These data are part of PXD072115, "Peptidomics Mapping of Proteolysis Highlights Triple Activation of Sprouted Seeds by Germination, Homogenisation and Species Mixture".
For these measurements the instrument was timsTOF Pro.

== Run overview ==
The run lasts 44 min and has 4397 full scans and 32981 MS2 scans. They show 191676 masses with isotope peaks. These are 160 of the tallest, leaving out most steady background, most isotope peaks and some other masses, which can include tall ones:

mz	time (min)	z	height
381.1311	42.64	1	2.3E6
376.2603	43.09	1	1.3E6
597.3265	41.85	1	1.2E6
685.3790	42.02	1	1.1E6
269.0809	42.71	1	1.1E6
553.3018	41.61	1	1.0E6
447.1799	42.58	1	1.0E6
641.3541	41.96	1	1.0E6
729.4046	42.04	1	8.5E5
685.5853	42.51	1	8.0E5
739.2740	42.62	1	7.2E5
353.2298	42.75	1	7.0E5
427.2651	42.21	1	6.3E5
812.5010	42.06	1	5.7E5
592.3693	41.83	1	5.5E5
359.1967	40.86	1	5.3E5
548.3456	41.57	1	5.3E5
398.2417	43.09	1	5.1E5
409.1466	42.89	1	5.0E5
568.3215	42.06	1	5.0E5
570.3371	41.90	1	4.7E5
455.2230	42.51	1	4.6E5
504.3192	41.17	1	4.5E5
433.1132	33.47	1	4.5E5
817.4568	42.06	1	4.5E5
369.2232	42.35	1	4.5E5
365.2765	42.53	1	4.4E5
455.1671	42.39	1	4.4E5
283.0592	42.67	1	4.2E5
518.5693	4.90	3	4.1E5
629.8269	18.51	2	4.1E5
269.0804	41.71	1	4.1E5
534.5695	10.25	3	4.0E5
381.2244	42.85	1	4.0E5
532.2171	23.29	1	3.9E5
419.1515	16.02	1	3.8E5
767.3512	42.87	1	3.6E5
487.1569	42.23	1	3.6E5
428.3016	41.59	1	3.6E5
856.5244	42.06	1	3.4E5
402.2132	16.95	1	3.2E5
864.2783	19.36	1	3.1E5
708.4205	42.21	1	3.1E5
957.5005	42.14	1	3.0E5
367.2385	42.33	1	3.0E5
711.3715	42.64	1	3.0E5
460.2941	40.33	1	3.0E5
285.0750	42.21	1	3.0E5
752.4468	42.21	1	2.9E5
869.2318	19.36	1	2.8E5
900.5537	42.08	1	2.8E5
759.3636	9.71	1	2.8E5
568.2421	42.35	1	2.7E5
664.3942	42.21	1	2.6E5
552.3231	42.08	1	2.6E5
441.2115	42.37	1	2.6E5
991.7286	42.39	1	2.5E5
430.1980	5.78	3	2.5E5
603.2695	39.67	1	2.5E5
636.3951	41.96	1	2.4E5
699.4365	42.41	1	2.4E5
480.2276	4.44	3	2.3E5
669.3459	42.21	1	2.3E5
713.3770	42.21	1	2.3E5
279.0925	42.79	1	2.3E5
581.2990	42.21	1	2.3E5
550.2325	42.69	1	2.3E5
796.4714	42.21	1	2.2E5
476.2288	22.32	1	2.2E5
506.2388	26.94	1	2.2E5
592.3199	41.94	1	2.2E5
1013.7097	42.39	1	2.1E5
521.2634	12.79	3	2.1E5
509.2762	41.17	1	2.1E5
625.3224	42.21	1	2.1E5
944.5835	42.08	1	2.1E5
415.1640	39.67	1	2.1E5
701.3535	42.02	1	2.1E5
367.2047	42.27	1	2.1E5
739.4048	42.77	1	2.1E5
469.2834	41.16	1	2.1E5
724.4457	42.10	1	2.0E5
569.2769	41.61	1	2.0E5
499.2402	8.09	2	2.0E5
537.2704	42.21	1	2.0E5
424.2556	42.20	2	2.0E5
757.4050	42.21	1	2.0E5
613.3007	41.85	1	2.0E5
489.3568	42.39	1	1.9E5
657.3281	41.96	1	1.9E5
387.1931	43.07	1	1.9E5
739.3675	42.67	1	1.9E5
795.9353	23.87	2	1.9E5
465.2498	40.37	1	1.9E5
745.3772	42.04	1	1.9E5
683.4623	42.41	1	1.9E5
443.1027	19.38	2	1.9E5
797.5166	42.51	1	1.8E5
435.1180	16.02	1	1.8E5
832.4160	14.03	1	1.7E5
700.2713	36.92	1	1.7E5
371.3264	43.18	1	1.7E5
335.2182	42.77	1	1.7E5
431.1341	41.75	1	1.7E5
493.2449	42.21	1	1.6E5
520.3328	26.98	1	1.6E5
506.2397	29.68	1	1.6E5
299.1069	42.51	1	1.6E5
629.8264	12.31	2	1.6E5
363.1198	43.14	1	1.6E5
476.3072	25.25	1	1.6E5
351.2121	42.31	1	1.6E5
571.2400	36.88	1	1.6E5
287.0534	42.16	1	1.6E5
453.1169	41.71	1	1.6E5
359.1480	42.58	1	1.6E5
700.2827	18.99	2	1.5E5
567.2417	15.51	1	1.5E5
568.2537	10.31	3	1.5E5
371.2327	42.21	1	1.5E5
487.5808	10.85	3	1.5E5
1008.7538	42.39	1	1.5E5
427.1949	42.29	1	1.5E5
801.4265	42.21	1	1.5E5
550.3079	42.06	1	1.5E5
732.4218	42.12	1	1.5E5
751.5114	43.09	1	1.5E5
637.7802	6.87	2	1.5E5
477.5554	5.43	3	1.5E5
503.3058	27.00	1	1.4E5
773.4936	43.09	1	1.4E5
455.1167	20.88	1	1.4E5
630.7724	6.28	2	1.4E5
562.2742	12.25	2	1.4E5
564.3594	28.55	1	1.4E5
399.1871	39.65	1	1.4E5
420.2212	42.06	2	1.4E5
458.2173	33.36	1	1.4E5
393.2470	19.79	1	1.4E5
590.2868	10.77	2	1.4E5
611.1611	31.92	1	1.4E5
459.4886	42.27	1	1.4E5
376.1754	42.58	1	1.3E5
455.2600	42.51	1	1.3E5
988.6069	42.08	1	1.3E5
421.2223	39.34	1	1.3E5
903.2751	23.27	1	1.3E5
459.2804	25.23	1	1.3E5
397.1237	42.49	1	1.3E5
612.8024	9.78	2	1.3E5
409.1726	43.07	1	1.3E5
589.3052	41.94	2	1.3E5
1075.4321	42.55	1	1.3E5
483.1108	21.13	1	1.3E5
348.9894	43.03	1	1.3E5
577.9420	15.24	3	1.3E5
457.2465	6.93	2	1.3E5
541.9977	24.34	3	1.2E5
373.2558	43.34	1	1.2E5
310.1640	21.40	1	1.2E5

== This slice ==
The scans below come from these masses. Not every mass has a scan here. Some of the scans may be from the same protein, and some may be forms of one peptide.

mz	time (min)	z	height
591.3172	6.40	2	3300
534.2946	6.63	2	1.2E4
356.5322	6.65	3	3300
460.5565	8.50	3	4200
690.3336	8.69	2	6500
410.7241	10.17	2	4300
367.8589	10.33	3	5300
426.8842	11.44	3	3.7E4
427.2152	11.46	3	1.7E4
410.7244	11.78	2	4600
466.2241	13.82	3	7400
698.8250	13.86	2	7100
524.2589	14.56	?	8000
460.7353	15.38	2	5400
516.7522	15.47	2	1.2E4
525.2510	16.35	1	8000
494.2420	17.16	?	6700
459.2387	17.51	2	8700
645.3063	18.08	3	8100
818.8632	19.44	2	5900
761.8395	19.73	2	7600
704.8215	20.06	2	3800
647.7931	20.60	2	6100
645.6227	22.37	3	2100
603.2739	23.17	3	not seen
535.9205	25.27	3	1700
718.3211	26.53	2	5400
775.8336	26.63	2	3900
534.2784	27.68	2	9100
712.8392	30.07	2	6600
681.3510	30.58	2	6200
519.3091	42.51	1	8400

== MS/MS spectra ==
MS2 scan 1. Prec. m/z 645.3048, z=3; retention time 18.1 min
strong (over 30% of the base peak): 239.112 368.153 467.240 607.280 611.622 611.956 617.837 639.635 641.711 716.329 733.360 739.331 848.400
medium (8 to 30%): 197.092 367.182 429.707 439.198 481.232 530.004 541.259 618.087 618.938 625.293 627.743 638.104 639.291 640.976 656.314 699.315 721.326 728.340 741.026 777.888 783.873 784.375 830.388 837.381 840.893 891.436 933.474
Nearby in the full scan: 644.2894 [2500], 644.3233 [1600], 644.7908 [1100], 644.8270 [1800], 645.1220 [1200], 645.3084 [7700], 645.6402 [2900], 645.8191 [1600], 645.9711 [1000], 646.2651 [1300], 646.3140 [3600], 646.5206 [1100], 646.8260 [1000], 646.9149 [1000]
Proposed peptide: THELGSNFDSLSDRNNK - 99%
Protein: Seed biotin-containing protein SBP65 (LOC101504303, A0A1S2XET4)
Peak labels:
* 368.153 = b3
* 733.360 = y6
* 848.400 = y15²⁺
* 716.329 = y6-NH3
* 611.956 = y16³⁺ 13C
* 739.331 = b7
* 239.112 = b2
* 607.280 = b6-H2O
* 467.240 = y8²⁺
* 611.622 = y16³⁺
* 639.635 = p-NH3³⁺
* 625.293 = b6
* 721.326 = b7-H2O
* 481.232 = b4
* 639.291 = p-H2O³⁺
* 784.375 = y14²⁺ 13C
* 837.381 = b15²⁺
* 783.873 = y14²⁺
* 933.474 = y8
* 367.182 = y6²⁺

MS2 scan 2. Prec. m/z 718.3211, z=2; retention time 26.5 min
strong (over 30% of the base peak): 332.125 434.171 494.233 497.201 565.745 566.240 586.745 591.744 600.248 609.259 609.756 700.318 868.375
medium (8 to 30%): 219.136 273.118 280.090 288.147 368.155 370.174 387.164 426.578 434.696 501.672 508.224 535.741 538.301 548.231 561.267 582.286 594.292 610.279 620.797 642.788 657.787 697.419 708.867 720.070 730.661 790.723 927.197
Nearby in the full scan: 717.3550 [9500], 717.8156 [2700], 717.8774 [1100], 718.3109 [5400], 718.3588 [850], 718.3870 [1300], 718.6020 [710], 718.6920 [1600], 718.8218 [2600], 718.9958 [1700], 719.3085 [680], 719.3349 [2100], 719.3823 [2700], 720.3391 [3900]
Proposed peptide: ETHELGSNFDSLS - 99%
Protein: Seed biotin-containing protein SBP65 (LOC101504303, A0A1S2XET4)
Peak labels:
* 600.248 = b11-H2O²⁺
* 565.745 = b10²⁺
* 609.259 = b11²⁺
* 868.375 = b8
* 497.201 = b4
* 368.155 = b3
* 610.279 = b5
* 219.136 = y2
* 582.286 = a5
* 434.696 = b8²⁺
* 508.224 = b9²⁺

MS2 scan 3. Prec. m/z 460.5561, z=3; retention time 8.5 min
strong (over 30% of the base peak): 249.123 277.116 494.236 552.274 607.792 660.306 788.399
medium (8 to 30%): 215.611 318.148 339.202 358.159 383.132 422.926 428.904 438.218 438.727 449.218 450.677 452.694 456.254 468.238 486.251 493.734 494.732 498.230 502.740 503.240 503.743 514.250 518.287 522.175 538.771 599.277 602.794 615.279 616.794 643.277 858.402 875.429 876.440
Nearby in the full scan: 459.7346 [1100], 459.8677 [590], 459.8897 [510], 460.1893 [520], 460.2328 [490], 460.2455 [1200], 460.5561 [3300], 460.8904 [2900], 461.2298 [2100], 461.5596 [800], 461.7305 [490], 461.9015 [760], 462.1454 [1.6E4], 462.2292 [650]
Proposed peptide: FEVESKGNNNNK - 99%
Protein: Seed biotin-containing protein SBP65 (LOC101504303, A0A1S2XET4)
Peak labels:
* 552.274 = y10²⁺
* 660.306 = y6
* 607.792 = y11-H2O²⁺
* 249.123 = a2
* 277.116 = b2
* 788.399 = y7
* 616.794 = y11²⁺
* 438.218 = y8²⁺
* 493.734 = y9-H2O²⁺
* 643.277 = y6-NH3
* 358.159 = int. EVE
* 503.240 = b9²⁺
* 858.402 = y8-NH3
* 502.740 = y9²⁺
* 875.429 = y8

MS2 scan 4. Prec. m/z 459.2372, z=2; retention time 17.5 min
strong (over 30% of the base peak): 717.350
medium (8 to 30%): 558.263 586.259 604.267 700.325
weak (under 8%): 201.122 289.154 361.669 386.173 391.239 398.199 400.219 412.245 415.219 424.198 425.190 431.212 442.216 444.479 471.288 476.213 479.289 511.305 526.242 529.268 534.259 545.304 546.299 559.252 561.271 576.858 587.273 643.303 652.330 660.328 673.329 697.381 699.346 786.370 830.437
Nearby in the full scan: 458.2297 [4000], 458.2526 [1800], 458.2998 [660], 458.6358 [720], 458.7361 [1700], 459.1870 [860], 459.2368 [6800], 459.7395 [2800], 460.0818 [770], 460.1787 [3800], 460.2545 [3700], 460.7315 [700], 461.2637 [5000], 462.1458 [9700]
Proposed peptide: SLGDREQL - 99%
Protein: Seed biotin-containing protein SBP65 (LOC101504303, A0A1S2XET4)
Peak labels:
* 717.350 = y6
* 700.325 = y6-NH3
* 660.328 = y5
* 529.268 = b5
* 545.304 = y4
* 830.437 = y7
* 699.346 = y6-H2O
* 786.370 = b7
* 201.122 = b2
* 643.303 = y5-NH3

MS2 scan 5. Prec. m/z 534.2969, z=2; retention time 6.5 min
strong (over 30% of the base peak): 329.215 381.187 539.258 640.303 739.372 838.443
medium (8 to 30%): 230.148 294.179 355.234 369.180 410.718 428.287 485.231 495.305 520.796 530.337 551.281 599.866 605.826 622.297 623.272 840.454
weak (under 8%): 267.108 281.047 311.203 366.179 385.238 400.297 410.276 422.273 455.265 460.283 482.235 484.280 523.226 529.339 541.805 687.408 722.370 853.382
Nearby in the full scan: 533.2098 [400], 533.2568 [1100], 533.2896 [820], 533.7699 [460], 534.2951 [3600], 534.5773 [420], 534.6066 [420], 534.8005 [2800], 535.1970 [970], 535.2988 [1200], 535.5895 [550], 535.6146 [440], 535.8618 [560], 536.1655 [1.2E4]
Proposed peptide: TKVVTGTPQH - 99%
Protein: Seed biotin-containing protein SBP65 (LOC101504303, A0A1S2XET4)
Peak labels:
* 739.372 = y7
* 640.303 = y6
* 838.443 = y8
* 381.187 = y3
* 539.258 = y5
* 329.215 = b3
* 428.287 = b4
* 622.297 = y6-H2O
* 230.148 = b2
* 623.272 = y6-NH3
* 410.718 = y8-H2O²⁺
* 687.408 = b7
* 311.203 = b3-H2O
* 529.339 = b5
* 267.108 = y2-NH3
* 482.235 = y4
* 410.276 = b4-H2O

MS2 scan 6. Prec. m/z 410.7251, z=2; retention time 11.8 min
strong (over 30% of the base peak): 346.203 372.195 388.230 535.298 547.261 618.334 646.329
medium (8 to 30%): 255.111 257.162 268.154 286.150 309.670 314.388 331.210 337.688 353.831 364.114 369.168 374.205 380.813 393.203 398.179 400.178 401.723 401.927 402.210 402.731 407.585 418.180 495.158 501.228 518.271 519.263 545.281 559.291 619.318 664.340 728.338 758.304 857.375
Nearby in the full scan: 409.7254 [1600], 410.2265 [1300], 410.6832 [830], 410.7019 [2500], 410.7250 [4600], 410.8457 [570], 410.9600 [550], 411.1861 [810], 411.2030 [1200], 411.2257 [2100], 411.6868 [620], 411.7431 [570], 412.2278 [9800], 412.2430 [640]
Proposed peptide: ERFGGVR - 99%
Protein: Seed biotin-containing protein SBP65 (LOC101504303, A0A1S2XET4)
Peak labels:
* 535.298 = y5
* 346.203 = y6²⁺
* 618.334 = a6
* 547.261 = b5
* 646.329 = b6
* 388.230 = y4
* 402.210 = p-NH3²⁺
* 331.210 = y3
* 401.723 = p-H2O²⁺
* 268.154 = y5²⁺
* 286.150 = b2
* 257.162 = y2-NH3
* 518.271 = y5-NH3
* 519.263 = a5
* 337.688 = y6-NH3²⁺

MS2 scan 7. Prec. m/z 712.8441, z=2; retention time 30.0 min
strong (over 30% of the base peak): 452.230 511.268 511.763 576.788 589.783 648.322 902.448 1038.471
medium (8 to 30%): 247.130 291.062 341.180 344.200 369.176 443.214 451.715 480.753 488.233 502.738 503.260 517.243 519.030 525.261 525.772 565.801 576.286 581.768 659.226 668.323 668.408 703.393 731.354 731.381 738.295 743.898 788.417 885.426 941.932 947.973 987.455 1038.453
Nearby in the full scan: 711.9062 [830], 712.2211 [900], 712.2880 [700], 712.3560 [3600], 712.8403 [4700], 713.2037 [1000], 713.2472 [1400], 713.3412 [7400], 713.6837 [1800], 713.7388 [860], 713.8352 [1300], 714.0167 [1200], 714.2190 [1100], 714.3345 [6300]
Proposed peptide: FGGVRDVGNFEVE - 90%
Protein: Seed biotin-containing protein SBP65 (LOC101504303, A0A1S2XET4)
Peak labels:
* 589.783 = b11²⁺
* 902.448 = b9
* 525.261 = b10²⁺
* 885.426 = b9-NH3
* 247.130 = y2
* 703.393 = a7
* 443.214 = b9-NH3²⁺
* 788.417 = b8
* 731.381 = b7

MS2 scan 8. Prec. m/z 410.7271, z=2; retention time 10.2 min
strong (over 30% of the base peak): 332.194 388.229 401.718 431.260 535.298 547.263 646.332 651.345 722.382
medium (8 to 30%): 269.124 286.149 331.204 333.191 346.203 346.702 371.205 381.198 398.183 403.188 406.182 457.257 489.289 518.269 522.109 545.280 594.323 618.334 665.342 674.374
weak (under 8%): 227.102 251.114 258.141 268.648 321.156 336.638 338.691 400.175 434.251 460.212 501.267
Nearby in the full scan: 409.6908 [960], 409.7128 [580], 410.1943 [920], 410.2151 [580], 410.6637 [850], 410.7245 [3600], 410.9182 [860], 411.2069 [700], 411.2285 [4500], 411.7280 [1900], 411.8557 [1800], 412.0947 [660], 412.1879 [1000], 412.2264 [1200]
The same precursor as scan 6, but 2 min earlier. The peaks in common include that scan's b2, b5, b6, y3, y4, y5 and y6²⁺.
Proposed peptide: ERFGGVR - 99%
Protein: Seed biotin-containing protein SBP65 (LOC101504303, A0A1S2XET4)
Peak labels:
* 535.298 = y5
* 388.229 = y4
* 547.263 = b5
* 401.718 = p-H2O²⁺
* 646.332 = b6
* 618.334 = a6
* 346.203 = y6²⁺
* 269.124 = b2-NH3
* 286.149 = b2
* 674.374 = y6-NH3
* 518.269 = y5-NH3
* 371.205 = y4-NH3
* 331.204 = y3

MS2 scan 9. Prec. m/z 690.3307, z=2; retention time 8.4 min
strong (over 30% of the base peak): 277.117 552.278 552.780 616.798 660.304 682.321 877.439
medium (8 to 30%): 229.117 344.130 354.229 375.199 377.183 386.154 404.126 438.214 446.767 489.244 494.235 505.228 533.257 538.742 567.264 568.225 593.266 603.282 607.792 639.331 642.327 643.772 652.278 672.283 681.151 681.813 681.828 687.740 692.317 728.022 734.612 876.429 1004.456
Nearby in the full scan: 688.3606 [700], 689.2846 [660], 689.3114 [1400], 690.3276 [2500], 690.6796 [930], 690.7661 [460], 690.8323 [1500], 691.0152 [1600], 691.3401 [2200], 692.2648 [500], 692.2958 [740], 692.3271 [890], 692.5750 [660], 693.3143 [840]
Same neutral mass as scan 3, at another charge and at about the same time. The peaks in common include scan 3's b2, y6, y8²⁺, y10²⁺ and y11²⁺.
Proposed peptide: FEVESKGNNNNK - 99%
Protein: Seed biotin-containing protein SBP65 (LOC101504303, A0A1S2XET4)
Peak labels:
* 660.304 = y6
* 616.798 = y11²⁺
* 277.117 = b2
* 552.278 = y10²⁺
* 681.813 = p-NH3²⁺
* 607.792 = y11-H2O²⁺
* 489.244 = y4
* 603.282 = y5
* 229.117 = int. EV
* 438.214 = y8²⁺
* 1004.456 = y9
* 494.235 = b9-H2O²⁺
* 505.228 = b4
* 375.199 = y3

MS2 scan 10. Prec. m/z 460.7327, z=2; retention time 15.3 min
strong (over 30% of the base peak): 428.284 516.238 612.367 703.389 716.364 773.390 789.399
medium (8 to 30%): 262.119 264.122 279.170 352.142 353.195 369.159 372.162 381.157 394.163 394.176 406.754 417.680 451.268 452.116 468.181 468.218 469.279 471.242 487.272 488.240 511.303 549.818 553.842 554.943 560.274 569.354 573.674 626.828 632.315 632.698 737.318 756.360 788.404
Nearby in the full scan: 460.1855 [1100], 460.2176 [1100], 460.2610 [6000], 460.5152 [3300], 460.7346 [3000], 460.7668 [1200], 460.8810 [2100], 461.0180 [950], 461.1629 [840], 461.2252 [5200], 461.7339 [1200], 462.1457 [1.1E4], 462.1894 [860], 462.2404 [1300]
Proposed peptide: FGGVRDVGN - 99%
Protein: Seed biotin-containing protein SBP65 (LOC101504303, A0A1S2XET4)
Peak labels:
* 773.390 = y8
* 716.364 = y7
* 788.404 = b8
* 262.119 = b3
* 756.360 = y8-NH3
* 560.274 = y5
* 632.315 = b6

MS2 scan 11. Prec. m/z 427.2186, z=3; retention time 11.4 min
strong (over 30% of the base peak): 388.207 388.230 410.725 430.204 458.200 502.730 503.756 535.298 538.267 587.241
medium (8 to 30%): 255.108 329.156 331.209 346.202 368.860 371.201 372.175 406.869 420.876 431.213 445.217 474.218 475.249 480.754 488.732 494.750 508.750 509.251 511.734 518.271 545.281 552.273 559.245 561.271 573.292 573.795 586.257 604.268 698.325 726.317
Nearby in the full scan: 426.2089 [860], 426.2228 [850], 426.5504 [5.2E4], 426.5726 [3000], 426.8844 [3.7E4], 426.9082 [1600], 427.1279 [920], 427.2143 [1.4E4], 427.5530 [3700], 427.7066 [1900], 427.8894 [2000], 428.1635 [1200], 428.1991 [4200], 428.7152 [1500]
Proposed peptide: DRGEERFGGVR picked at isotope +2 - 99%
Protein: Seed biotin-containing protein SBP65 (LOC101504303, A0A1S2XET4)
Peak labels:
* 503.756 = y9²⁺
* 388.230 = y4
* 535.298 = y5
* 388.207 = y10³⁺
* 410.725 = y7²⁺
* 458.200 = b4
* 430.204 = a4
* 502.730 = b9²⁺
* 587.241 = b5
* 420.876 = p-NH3³⁺
* 559.245 = a5
* 726.317 = b6-NH3
* 346.202 = y6²⁺
* 331.209 = y3
* 255.108 = b2-NH3
* 372.175 = b6²⁺
* 573.795 = y10-NH3²⁺ 13C
* 371.201 = y4-NH3
* 573.292 = y10-NH3²⁺
* 494.750 = y9-H2O²⁺
* 474.218 = b8²⁺
* 475.249 = y8²⁺
* 518.271 = y5-NH3
* 329.156 = b3

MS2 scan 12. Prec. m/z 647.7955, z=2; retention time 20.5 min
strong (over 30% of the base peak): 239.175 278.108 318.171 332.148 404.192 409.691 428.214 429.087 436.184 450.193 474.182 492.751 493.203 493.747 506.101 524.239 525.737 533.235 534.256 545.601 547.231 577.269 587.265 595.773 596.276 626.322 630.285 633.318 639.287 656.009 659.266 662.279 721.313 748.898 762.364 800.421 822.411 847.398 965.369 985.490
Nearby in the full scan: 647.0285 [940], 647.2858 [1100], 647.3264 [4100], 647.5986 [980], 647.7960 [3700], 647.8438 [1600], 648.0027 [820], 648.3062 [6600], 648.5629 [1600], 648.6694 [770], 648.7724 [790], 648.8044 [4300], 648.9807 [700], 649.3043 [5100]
Proposed peptide: DVGNFEVESKGN - 75%; else none of these - 25%
Protein: Seed biotin-containing protein SBP65 (LOC101504303, A0A1S2XET4), if the peptide is right
Peak labels:
* 762.364 = y7
* 633.318 = y6
* 639.287 = p-NH3²⁺
* 533.235 = b5
* 662.279 = b6
* 534.256 = y5

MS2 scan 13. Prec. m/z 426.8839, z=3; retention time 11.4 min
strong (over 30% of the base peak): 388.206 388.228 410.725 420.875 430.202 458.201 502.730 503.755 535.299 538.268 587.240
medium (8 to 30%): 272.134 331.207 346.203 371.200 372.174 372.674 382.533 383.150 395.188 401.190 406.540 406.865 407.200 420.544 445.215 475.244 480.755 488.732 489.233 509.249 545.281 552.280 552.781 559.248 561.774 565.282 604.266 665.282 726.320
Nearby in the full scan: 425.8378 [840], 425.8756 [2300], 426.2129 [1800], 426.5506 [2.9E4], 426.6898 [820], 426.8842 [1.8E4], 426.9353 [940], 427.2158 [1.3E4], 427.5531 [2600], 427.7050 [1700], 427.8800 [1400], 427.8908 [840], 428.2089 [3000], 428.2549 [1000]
Proposed peptide: DRGEERFGGVR picked at isotope +1 - 99%
Protein: Seed biotin-containing protein SBP65 (LOC101504303, A0A1S2XET4)
Peak labels:
* 388.206 = y10³⁺
* 503.755 = y9²⁺
* 388.228 = y4
* 535.299 = y5
* 410.725 = y7²⁺
* 458.201 = b4
* 502.730 = b9²⁺
* 430.202 = a4
* 420.875 = p-NH3³⁺
* 587.240 = b5
* 559.248 = a5
* 372.674 = b6²⁺ 13C
* 331.207 = y3
* 346.203 = y6²⁺
* 420.544 = p-H2O³⁺
* 726.320 = b6-NH3
* 372.174 = b6²⁺
* 371.200 = y4-NH3
* 272.134 = b2
* 475.244 = y8²⁺

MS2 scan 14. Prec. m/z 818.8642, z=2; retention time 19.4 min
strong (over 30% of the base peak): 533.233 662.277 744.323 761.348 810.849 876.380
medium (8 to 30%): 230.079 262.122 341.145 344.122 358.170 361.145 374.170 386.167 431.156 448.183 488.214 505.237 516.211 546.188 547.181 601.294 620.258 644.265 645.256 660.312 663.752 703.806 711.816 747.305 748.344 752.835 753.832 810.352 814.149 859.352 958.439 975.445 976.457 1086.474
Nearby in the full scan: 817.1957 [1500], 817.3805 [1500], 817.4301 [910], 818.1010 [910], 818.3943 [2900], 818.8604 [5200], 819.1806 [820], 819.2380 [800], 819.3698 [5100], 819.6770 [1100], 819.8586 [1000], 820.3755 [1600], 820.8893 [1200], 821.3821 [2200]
Proposed peptide: DVGNFEVESKGNNNN - 99%
Protein: Seed biotin-containing protein SBP65 (LOC101504303, A0A1S2XET4)
Peak labels:
* 533.233 = b5
* 876.380 = y8
* 744.323 = b7-NH3
* 761.348 = b7
* 662.277 = b6
* 505.237 = a5
* 448.183 = int. GNFE
* 645.256 = b6-NH3
* 361.145 = y3
* 374.170 = y7²⁺
* 975.445 = y9
* 859.352 = y8-NH3
* 230.079 = y2-NH3
* 711.816 = y13²⁺
* 358.170 = a4
* 958.439 = y9-NH3
* 386.167 = b4
* 810.352 = p-NH3²⁺
* 516.211 = b5-NH3
* 752.835 = b14²⁺
* 644.265 = b6-H2O
* 660.312 = y6
* 1086.474 = y10-H2O
* 344.122 = y3-NH3

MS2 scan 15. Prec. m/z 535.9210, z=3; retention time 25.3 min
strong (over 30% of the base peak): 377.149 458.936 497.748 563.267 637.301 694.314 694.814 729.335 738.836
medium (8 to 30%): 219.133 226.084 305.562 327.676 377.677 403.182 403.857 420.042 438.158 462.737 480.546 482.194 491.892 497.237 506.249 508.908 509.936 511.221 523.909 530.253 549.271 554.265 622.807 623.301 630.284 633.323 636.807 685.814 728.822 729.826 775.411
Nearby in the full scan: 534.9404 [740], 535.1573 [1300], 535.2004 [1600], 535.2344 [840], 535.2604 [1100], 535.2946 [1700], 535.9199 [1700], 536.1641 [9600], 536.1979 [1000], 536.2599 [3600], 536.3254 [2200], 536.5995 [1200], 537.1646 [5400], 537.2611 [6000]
Proposed peptide: TRETHELGSNFDSL - 90%
Protein: Seed biotin-containing protein SBP65 (LOC101504303, A0A1S2XET4)
Peak labels:
* 563.267 = b10²⁺
* 694.814 = b12²⁺ 13C
* 694.314 = b12²⁺
* 462.737 = b8²⁺
* 685.814 = b12-NH3²⁺
* 497.237 = b9-H2O²⁺
* 554.265 = b10-H2O²⁺
* 636.807 = b11²⁺
* 506.249 = b9²⁺
* 219.133 = y2
* 728.822 = b13-H2O²⁺
* 530.253 = p-NH3³⁺
* 377.677 = b6²⁺

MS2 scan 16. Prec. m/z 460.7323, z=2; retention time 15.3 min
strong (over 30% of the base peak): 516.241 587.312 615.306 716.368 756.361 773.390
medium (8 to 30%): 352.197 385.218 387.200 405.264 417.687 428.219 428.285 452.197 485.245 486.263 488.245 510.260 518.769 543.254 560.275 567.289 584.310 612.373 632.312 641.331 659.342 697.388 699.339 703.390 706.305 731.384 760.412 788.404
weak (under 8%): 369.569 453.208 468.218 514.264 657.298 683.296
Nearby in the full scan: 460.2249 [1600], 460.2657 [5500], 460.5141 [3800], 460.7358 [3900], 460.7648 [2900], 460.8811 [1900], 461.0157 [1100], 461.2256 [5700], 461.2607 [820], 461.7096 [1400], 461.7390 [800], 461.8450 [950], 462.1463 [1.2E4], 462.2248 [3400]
The same precursor as scan 10 and at about the same time. Recurring here: scan 10's b6, b8, y5, y7 and y8.
Proposed peptide: FGGVRDVGN - 99%
Protein: Seed biotin-containing protein SBP65 (LOC101504303, A0A1S2XET4)
Peak labels:
* 773.390 = y8
* 716.368 = y7
* 756.361 = y8-NH3
* 632.312 = b6
* 788.404 = b8
* 703.390 = a7
* 731.384 = b7
* 387.200 = y8²⁺
* 560.275 = y5
* 659.342 = y6
* 543.254 = y5-NH3
* 699.339 = y7-NH3
* 641.331 = y6-H2O
* 760.412 = a8

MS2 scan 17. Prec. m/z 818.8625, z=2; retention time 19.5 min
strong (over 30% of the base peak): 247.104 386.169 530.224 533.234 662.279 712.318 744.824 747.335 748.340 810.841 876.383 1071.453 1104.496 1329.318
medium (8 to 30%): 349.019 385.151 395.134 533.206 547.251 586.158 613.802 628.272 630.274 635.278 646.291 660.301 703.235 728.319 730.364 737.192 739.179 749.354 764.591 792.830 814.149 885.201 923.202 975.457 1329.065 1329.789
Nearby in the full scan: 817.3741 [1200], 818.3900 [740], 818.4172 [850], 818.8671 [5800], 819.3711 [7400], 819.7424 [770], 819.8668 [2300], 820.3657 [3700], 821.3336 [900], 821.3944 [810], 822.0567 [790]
Same precursor as scan 14 and at about the same time. The peaks in common include that scan's b4, b5, b6, y6, y8 and y9.
Proposed peptide: DVGNFEVESKGNNNN - 99%
Protein: Seed biotin-containing protein SBP65 (LOC101504303, A0A1S2XET4)
Peak labels:
* 876.383 = y8
* 533.234 = b5
* 386.169 = b4
* 662.279 = b6
* 247.104 = y2
* 747.335 = y7
* 1104.496 = y10
* 660.301 = y6
* 975.457 = y9
* 630.274 = b12-NH3²⁺

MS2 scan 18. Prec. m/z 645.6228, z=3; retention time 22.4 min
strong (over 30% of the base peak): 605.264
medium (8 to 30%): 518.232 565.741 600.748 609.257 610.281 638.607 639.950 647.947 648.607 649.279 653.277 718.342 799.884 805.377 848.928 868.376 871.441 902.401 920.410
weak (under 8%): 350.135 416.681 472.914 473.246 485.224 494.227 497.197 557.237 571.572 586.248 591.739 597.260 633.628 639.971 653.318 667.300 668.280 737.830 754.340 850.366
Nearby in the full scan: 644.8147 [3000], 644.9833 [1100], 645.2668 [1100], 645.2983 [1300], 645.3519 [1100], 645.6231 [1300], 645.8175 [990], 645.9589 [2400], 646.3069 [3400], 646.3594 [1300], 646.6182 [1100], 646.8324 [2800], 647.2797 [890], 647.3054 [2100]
Relative to scan 2, the neutral mass is about 499.22 Da heavier. The peaks in common include that scan's b4, b5, b8, b10²⁺ and b11²⁺. Shifted by that mass: scan 2's y2 to 718.342 (y6 here).
Proposed peptide: ETHELGSNFDSLSDRNN - 99%
Protein: Seed biotin-containing protein SBP65 (LOC101504303, A0A1S2XET4)
Peak labels:
* 605.264 = y5
* 805.377 = y7
* 920.410 = y8
* 565.741 = b10²⁺
* 868.376 = b8
* 639.950 = p-NH3³⁺
* 718.342 = y6
* 902.401 = y8-H2O
* 610.281 = b5
* 600.748 = b11-NH3²⁺
* 518.232 = y4
* 609.257 = b11²⁺
* 754.340 = b7
* 850.366 = b8-H2O
* 667.300 = b6
* 350.135 = int. FDS
* 497.197 = b4

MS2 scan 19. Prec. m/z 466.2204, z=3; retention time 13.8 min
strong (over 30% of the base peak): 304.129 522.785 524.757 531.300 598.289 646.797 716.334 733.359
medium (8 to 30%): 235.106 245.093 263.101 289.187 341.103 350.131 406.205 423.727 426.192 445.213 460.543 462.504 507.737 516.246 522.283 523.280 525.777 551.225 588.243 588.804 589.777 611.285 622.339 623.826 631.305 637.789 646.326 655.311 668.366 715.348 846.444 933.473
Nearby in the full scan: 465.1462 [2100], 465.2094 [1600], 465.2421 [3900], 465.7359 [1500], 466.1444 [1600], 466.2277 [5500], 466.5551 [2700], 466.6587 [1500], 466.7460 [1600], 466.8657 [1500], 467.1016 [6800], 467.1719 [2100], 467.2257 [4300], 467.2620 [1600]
Proposed peptide: SNFDSLSDRNNK - 99%
Protein: Seed biotin-containing protein SBP65 (LOC101504303, A0A1S2XET4)
Peak labels:
* 733.359 = y6
* 598.289 = y10²⁺
* 524.757 = y9²⁺
* 716.334 = y6-NH3
* 531.300 = y4
* 646.797 = y11-NH3²⁺
* 933.473 = y8
* 655.311 = y11²⁺
* 423.727 = y7²⁺
* 235.106 = int. FD-CO
* 846.444 = y7
* 646.326 = y5
* 263.101 = int. FD
* 516.246 = y9-NH3²⁺
* 460.543 = p-NH3³⁺
* 715.348 = y6-H2O
* 589.777 = y10-NH3²⁺

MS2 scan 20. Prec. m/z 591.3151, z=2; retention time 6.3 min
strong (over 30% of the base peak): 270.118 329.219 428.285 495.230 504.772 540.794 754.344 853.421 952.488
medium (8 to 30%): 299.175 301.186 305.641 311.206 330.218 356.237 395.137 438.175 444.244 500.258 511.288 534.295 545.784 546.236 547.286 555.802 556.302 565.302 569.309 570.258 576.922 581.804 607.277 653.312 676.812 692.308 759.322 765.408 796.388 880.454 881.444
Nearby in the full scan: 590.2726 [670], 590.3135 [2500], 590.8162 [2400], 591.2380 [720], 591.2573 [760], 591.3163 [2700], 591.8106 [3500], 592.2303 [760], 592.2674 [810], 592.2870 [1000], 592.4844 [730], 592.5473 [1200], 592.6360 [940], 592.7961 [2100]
Compared with scan 5, the neutral mass is about 114.04 Da heavier. The peaks in common include that scan's b3 and b4. Shifted by that mass: that scan's y3 to 495.230 (y4 here), y6 to 754.344 (y7 here), y7 to 853.421 (y8 here), y8 to 952.488 (y9 here).
Proposed peptide: TKVVTGTPQHN - 99%
Protein: Seed biotin-containing protein SBP65 (LOC101504303, A0A1S2XET4)
Peak labels:
* 270.118 = y2
* 754.344 = y7
* 428.285 = b4
* 495.230 = y4
* 329.219 = b3
* 853.421 = y8
* 952.488 = y9
* 540.794 = y10²⁺
* 653.312 = y6
* 311.206 = b3-H2O

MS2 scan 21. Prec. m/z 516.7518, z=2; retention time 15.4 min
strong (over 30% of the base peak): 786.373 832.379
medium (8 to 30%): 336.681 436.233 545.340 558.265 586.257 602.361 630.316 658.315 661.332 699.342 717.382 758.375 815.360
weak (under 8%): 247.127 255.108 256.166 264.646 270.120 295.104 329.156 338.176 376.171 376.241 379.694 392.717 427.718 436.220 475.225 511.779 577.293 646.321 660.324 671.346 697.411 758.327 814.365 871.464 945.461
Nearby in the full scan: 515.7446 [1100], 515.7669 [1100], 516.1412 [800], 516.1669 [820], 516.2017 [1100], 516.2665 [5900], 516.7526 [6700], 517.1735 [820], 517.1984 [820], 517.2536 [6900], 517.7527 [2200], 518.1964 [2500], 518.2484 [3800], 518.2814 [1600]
Compared with scan 4, the neutral mass is about 115.03 Da heavier. The peaks in common include scan 4's b7. Shifted by that mass: that scan's y4 to 660.324 (y5 here), y6 to 832.379 (y7 here), y7 to 945.461 (y8 here).
Proposed peptide: SLGDREQLD - 99%
Protein: Seed biotin-containing protein SBP65 (LOC101504303, A0A1S2XET4)
Peak labels:
* 832.379 = y7
* 786.373 = b7
* 815.360 = y7-NH3
* 758.375 = a7
* 658.315 = b6
* 630.316 = a6
* 329.156 = int. GDR
* 660.324 = y5
* 945.461 = y8
* 247.127 = y2
* 814.365 = y7-H2O
* 758.327 = y6-NH3

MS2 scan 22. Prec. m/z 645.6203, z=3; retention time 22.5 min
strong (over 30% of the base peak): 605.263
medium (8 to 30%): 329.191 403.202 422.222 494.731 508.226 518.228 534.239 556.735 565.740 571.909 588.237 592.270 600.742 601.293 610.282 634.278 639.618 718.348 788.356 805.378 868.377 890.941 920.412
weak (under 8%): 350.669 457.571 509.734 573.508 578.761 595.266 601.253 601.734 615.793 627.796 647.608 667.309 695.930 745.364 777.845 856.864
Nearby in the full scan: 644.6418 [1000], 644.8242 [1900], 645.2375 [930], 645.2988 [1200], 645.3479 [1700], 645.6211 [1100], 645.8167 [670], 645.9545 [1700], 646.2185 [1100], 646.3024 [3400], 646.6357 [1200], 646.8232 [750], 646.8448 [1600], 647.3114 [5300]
Same precursor as scan 18 and at about the same time. Recurring here: scan 18's b6, b8, b10²⁺, y4, y5, y6, y7 and y8.
Proposed peptide: ETHELGSNFDSLSDRNN - 99%
Protein: Seed biotin-containing protein SBP65 (LOC101504303, A0A1S2XET4)
Peak labels:
* 605.263 = y5
* 805.378 = y7
* 518.228 = y4
* 868.377 = b8
* 718.348 = y6
* 610.282 = b5
* 600.742 = b11-NH3²⁺
* 556.735 = b10-H2O²⁺
* 639.618 = p-H2O³⁺
* 588.237 = y5-NH3
* 565.740 = b10²⁺
* 403.202 = y3
* 788.356 = y7-NH3
* 534.239 = y9²⁺
* 920.412 = y8
* 508.226 = b9²⁺
* 592.270 = b5-H2O
* 667.309 = b6
* 350.669 = y6-H2O²⁺

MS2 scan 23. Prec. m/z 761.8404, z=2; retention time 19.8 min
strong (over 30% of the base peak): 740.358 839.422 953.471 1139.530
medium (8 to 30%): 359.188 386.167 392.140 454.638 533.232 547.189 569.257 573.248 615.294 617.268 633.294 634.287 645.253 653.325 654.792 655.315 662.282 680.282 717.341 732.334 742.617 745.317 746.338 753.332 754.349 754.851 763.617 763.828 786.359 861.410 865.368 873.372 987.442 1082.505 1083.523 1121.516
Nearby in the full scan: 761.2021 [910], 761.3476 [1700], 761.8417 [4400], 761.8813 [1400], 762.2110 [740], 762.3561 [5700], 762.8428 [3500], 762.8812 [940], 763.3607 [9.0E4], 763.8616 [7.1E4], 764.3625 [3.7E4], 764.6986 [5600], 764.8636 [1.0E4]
Relative to scan 17, the neutral mass is about 114.04 Da lighter. Shared peaks include that scan's b4, b5 and b6. Shifted by that mass: that scan's y7 to 633.294 (y6 here), y9 to 861.410 (y8 here).
Proposed peptide: DVGNFEVESKGNNN - 90%
Protein: Seed biotin-containing protein SBP65 (LOC101504303, A0A1S2XET4)
Peak labels:
* 533.232 = b5
* 861.410 = y8
* 745.317 = y7-NH3
* 615.294 = y6-H2O
* 633.294 = y6
* 753.332 = p-NH3²⁺
* 569.257 = y10²⁺
* 873.372 = b8-NH3
* 645.253 = b6-NH3
* 386.167 = b4
* 573.248 = b11-NH3²⁺
* 662.282 = b6
* 654.792 = y12²⁺
* 617.268 = y11-H2O²⁺

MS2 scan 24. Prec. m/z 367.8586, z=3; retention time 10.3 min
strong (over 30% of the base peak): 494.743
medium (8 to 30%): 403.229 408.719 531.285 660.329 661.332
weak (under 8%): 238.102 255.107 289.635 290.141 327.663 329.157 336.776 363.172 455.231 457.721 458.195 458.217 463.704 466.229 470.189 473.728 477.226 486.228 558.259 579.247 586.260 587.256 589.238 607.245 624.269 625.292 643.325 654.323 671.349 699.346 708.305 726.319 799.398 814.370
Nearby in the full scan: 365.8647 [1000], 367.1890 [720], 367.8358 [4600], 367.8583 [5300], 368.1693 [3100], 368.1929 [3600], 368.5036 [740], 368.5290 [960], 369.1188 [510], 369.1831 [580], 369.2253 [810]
Proposed peptide: LGDREQLDR - 99%
Protein: Seed biotin-containing protein SBP65 (LOC101504303, A0A1S2XET4)
Peak labels:
* 494.743 = y8²⁺
* 531.285 = y4
* 408.719 = y6²⁺
* 403.229 = y3
* 660.329 = y5
* 455.231 = b8-H2O²⁺
* 466.229 = y7²⁺
* 290.141 = y2
* 457.721 = y7-NH3²⁺
* 699.346 = b6
* 486.228 = y8-NH3²⁺
* 458.195 = int. GDRE
* 799.398 = y6-NH3
* 671.349 = a6
* 329.157 = int. GDR

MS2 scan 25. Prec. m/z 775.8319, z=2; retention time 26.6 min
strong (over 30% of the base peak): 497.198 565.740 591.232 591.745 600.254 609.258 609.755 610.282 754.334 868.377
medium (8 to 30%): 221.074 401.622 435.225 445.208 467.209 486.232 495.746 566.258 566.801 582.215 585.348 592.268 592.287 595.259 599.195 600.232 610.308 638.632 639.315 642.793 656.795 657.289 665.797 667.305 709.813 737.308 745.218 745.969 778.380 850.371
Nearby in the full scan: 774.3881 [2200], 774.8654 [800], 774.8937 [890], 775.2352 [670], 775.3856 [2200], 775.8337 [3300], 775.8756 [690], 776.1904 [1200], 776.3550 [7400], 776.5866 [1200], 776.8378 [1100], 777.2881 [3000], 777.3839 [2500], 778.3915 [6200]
Compared with scan 2, the neutral mass is about 115.02 Da heavier. The peaks in common include that scan's b4, b5, b8, b10²⁺ and b11²⁺.
Proposed peptide: ETHELGSNFDSLSD - 99%
Protein: Seed biotin-containing protein SBP65 (LOC101504303, A0A1S2XET4)
Peak labels:
* 609.755 = b11²⁺ 13C
* 609.258 = b11²⁺
* 497.198 = b4
* 565.740 = b10²⁺
* 600.254 = b11-H2O²⁺
* 868.377 = b8
* 610.282 = b5
* 754.334 = b7
* 665.797 = b12²⁺
* 667.305 = b6
* 657.289 = b12-NH3²⁺
* 221.074 = y2
* 656.795 = b12-H2O²⁺
* 850.371 = b8-H2O
* 592.268 = b5-H2O

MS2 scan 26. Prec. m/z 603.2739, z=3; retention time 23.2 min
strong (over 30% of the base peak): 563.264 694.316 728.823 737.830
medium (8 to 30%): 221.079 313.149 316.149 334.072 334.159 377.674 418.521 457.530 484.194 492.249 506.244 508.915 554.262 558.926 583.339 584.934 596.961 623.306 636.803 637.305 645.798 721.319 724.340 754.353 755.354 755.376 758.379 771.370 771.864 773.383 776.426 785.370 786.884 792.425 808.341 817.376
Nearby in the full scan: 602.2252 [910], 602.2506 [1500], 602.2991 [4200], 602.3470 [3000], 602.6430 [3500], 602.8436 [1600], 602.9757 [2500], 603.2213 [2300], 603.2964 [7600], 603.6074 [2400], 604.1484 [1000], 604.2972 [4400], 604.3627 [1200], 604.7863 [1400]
Compared with scan 15, this peptide measures about 202.06 Da heavier. The peaks in common include scan 15's b6²⁺, b9²⁺, b10²⁺, b11²⁺ and b12²⁺.
Proposed peptide: TRETHELGSNFDSLSD - 90%
Protein: Seed biotin-containing protein SBP65 (LOC101504303, A0A1S2XET4)
Peak labels:
* 737.830 = b13²⁺
* 728.823 = b13-H2O²⁺
* 563.264 = b10²⁺
* 694.316 = b12²⁺
* 637.305 = b11²⁺ 13C
* 636.803 = b11²⁺
* 554.262 = b10-H2O²⁺
* 377.674 = b6²⁺
* 334.159 = y3
* 506.244 = b9²⁺
* 316.149 = y3-H2O
* 754.353 = b6
* 221.079 = y2
* 785.370 = b14-H2O²⁺

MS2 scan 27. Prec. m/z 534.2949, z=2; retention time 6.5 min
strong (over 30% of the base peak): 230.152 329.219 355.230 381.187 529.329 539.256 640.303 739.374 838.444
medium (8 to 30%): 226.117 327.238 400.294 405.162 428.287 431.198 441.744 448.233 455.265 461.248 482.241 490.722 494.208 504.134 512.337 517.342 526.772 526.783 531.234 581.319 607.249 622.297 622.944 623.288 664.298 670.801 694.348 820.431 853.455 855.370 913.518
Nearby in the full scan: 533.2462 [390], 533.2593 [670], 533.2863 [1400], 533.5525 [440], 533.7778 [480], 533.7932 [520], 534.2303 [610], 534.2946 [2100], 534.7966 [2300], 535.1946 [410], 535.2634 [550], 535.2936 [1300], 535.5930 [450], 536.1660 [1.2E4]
The same precursor as scan 5 and at about the same time. Shared peaks include scan 5's b4, b5, y3, y4, y5, y6, y7 and y8.
Proposed peptide: TKVVTGTPQH - 99%
Protein: Seed biotin-containing protein SBP65 (LOC101504303, A0A1S2XET4)
Peak labels:
* 640.303 = y6
* 381.187 = y3
* 838.444 = y8
* 329.219 = b3
* 539.256 = y5
* 739.374 = y7
* 230.152 = b2
* 529.329 = b5
* 623.288 = y6-NH3
* 428.287 = b4
* 327.238 = int. KVV
* 622.297 = y6-H2O
* 226.117 = int. PQ
* 820.431 = y8-H2O
* 482.241 = y4
* 400.294 = a4

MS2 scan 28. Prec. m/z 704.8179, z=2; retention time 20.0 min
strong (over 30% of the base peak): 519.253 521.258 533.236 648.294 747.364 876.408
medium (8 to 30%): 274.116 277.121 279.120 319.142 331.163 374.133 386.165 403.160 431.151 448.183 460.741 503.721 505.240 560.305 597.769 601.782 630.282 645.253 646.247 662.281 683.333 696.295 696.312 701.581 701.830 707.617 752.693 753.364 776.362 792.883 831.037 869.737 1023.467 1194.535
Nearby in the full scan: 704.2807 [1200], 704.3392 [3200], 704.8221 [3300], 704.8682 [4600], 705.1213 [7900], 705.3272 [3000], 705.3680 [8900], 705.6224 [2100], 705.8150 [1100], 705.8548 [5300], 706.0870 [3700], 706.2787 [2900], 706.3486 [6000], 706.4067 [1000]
Relative to scan 23, the neutral mass is about 114.05 Da lighter. Shared peaks include that scan's b4, b5 and b6. Moved by the same mass, divided by the ion's charge: that scan's y6 to 519.253 (y5 here), y8 to 747.364 (y7 here), y12²⁺ to 597.769 (y11²⁺ here).
Proposed peptide: DVGNFEVESKGNN - 99%
Protein: Seed biotin-containing protein SBP65 (LOC101504303, A0A1S2XET4)
Peak labels:
* 648.294 = y6
* 747.364 = y7
* 533.236 = b5
* 519.253 = y5
* 876.408 = y8
* 645.253 = b6-NH3
* 386.165 = b4
* 448.183 = int. GNFE
* 630.282 = y6-H2O
* 505.240 = a5
* 662.281 = b6
* 319.142 = int. GNF
* 1023.467 = y9
* 696.312 = p-NH3²⁺
* 1194.535 = y11
* 503.721 = y9-NH3²⁺
* 597.769 = y11²⁺

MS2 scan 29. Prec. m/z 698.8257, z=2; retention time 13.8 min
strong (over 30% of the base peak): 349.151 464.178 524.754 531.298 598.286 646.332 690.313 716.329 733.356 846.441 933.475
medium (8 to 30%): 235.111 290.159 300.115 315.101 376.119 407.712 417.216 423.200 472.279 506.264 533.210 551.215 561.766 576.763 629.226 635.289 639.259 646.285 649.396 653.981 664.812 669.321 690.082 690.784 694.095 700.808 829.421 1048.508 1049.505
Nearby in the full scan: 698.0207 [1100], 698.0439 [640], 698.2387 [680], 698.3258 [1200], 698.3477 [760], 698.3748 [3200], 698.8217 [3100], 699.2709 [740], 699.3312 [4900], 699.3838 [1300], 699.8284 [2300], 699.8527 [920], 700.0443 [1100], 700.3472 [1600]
Same neutral mass as scan 19, at another charge and at about the same time. Shared peaks include scan 19's y4, y5, y6, y7, y8, y9²⁺ and y10²⁺.
Proposed peptide: SNFDSLSDRNNK - 99%
Protein: Seed biotin-containing protein SBP65 (LOC101504303, A0A1S2XET4)
Peak labels:
* 733.356 = y6
* 598.286 = y10²⁺
* 690.313 = p-NH3²⁺
* 846.441 = y7
* 531.298 = y4
* 349.151 = b3
* 716.329 = y6-NH3
* 524.754 = y9²⁺
* 464.178 = b4
* 646.332 = y5
* 933.475 = y8
* 1049.505 = y9 13C
* 646.285 = b6-H2O
* 1048.508 = y9
* 551.215 = b5
* 829.421 = y7-NH3
* 533.210 = b5-H2O

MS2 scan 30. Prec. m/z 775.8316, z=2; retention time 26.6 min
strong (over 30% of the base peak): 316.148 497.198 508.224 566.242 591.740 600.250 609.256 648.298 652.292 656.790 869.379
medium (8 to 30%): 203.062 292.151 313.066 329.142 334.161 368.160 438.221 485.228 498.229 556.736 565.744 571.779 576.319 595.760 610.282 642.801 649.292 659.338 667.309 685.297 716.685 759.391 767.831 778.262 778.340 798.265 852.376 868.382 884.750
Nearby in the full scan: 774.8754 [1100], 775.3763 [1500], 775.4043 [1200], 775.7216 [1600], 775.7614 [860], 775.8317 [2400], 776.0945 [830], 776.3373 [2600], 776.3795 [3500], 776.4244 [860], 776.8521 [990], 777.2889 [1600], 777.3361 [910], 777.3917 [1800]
Same precursor as scan 25 and at about the same time. Shared peaks include scan 25's b4, b5, b6, b8, b10²⁺ and b11²⁺.
Proposed peptide: ETHELGSNFDSLSD - 99%
Protein: Seed biotin-containing protein SBP65 (LOC101504303, A0A1S2XET4)
Peak labels:
* 600.250 = b11-H2O²⁺
* 497.198 = b4
* 609.256 = b11²⁺
* 508.224 = b9²⁺
* 316.148 = y3-H2O
* 656.790 = b12-H2O²⁺
* 565.744 = b10²⁺
* 868.382 = b8
* 368.160 = b3
* 610.282 = b5
* 334.161 = y3
* 556.736 = b10-H2O²⁺
* 667.309 = b6
* 649.292 = b6-H2O

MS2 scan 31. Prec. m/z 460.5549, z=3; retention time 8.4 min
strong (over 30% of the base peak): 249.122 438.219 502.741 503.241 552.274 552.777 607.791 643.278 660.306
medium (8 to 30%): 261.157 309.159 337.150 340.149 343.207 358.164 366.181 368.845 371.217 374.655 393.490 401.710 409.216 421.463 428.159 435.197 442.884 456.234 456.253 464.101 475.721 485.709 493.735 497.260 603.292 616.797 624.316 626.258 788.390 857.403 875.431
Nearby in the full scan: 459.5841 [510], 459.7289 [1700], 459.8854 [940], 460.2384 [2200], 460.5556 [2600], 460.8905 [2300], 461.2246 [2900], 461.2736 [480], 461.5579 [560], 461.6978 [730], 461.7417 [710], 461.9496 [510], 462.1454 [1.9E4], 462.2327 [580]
Same precursor as scan 3 and at about the same time. The peaks in common include that scan's b9²⁺, y6, y7, y8, y8²⁺, y9²⁺, y10²⁺ and y11²⁺.
Proposed peptide: FEVESKGNNNNK - 99%
Protein: Seed biotin-containing protein SBP65 (LOC101504303, A0A1S2XET4)
Peak labels:
* 660.306 = y6
* 503.241 = b9²⁺
* 438.219 = y8²⁺
* 607.791 = y11-H2O²⁺
* 502.741 = y9²⁺
* 552.777 = y10²⁺ 13C
* 552.274 = y10²⁺
* 249.122 = a2
* 643.278 = y6-NH3
* 493.735 = y9-H2O²⁺
* 875.431 = y8
* 616.797 = y11²⁺
* 261.157 = y2
* 603.292 = y5
* 340.149 = int. EVE-H2O
* 788.390 = y7
* 358.164 = int. EVE

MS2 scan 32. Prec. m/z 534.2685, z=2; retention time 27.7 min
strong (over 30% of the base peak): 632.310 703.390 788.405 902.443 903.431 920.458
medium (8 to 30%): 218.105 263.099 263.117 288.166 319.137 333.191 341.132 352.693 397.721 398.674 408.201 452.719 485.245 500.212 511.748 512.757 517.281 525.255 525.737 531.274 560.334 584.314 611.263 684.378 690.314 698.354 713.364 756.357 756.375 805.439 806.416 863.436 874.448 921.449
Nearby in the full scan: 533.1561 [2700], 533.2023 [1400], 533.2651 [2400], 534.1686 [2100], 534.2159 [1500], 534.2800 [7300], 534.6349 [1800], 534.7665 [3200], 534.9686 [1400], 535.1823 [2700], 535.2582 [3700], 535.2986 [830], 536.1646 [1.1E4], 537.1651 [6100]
Compared with scan 10, the neutral mass is about 147.07 Da heavier. The peaks in common include that scan's b6 and b8. Shifted by that mass: that scan's y7 to 863.436 (y8 here), y8 to 920.458 (y9 here).
Proposed peptide: FGGVRDVGNF - 99%
Protein: Seed biotin-containing protein SBP65 (LOC101504303, A0A1S2XET4)
Peak labels:
* 903.431 = y9-NH3
* 788.405 = b8
* 632.310 = b6
* 920.458 = y9
* 902.443 = b9
* 863.436 = y8
* 874.448 = a9
* 806.416 = y7
* 263.099 = y2-NH3
* 690.314 = y6-NH3
* 319.137 = y3-H2O

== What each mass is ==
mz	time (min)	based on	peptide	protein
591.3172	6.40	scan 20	TKVVTGTPQHN	Seed biotin-containing protein SBP65 (A0A1S2XET4)
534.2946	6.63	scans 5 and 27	TKVVTGTPQH	Seed biotin-containing protein SBP65 (A0A1S2XET4)
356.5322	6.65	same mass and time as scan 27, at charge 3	TKVVTGTPQH	Seed biotin-containing protein SBP65 (A0A1S2XET4)
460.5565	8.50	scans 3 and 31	FEVESKGNNNNK	Seed biotin-containing protein SBP65 (A0A1S2XET4)
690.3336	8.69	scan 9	FEVESKGNNNNK	Seed biotin-containing protein SBP65 (A0A1S2XET4)
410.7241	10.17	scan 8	ERFGGVR	Seed biotin-containing protein SBP65 (A0A1S2XET4)
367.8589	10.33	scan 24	LGDREQLDR	Seed biotin-containing protein SBP65 (A0A1S2XET4)
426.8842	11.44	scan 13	DRGEERFGGVR picked at isotope +1	Seed biotin-containing protein SBP65 (A0A1S2XET4)
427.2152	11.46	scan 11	DRGEERFGGVR picked at isotope +2	Seed biotin-containing protein SBP65 (A0A1S2XET4)
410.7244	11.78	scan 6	ERFGGVR	Seed biotin-containing protein SBP65 (A0A1S2XET4)
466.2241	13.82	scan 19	SNFDSLSDRNNK	Seed biotin-containing protein SBP65 (A0A1S2XET4)
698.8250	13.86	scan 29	SNFDSLSDRNNK	Seed biotin-containing protein SBP65 (A0A1S2XET4)
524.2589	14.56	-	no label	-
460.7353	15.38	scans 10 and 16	FGGVRDVGN	Seed biotin-containing protein SBP65 (A0A1S2XET4)
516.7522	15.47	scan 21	SLGDREQLD	Seed biotin-containing protein SBP65 (A0A1S2XET4)
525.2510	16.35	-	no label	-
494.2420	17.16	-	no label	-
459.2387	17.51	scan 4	SLGDREQL	Seed biotin-containing protein SBP65 (A0A1S2XET4)
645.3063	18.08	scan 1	THELGSNFDSLSDRNNK	Seed biotin-containing protein SBP65 (A0A1S2XET4)
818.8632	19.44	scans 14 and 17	DVGNFEVESKGNNNN	Seed biotin-containing protein SBP65 (A0A1S2XET4)
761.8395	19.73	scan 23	DVGNFEVESKGNNN	Seed biotin-containing protein SBP65 (A0A1S2XET4)
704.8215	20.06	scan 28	DVGNFEVESKGNN	Seed biotin-containing protein SBP65 (A0A1S2XET4)
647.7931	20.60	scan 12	DVGNFEVESKGN (uncertain)	Seed biotin-containing protein SBP65 (A0A1S2XET4), if the peptide is right
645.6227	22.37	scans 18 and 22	ETHELGSNFDSLSDRNN	Seed biotin-containing protein SBP65 (A0A1S2XET4)
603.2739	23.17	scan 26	TRETHELGSNFDSLSD	Seed biotin-containing protein SBP65 (A0A1S2XET4)
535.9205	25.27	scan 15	TRETHELGSNFDSL	Seed biotin-containing protein SBP65 (A0A1S2XET4)
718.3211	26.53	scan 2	ETHELGSNFDSLS	Seed biotin-containing protein SBP65 (A0A1S2XET4)
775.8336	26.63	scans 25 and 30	ETHELGSNFDSLSD	Seed biotin-containing protein SBP65 (A0A1S2XET4)
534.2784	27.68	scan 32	FGGVRDVGNF	Seed biotin-containing protein SBP65 (A0A1S2XET4)
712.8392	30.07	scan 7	FGGVRDVGNFEVE	Seed biotin-containing protein SBP65 (A0A1S2XET4)
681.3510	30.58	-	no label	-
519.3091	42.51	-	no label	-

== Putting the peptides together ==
- Scans 1, 2, 3, 4, 5, 6, 7, 8, 9, 10, 11, 13, 14, 15, 16, 17, 18, 19, 20, 21, 22, 23, 24, 25, 26, 27, 28, 29, 30, 31 and 32: 21 peptides of Seed biotin-containing protein SBP65 (LOC101504303, A0A1S2XET4). These scans cover residues 74-93, 100-136 and 138-148 of its 667 residues. Scan 12 may belong here too.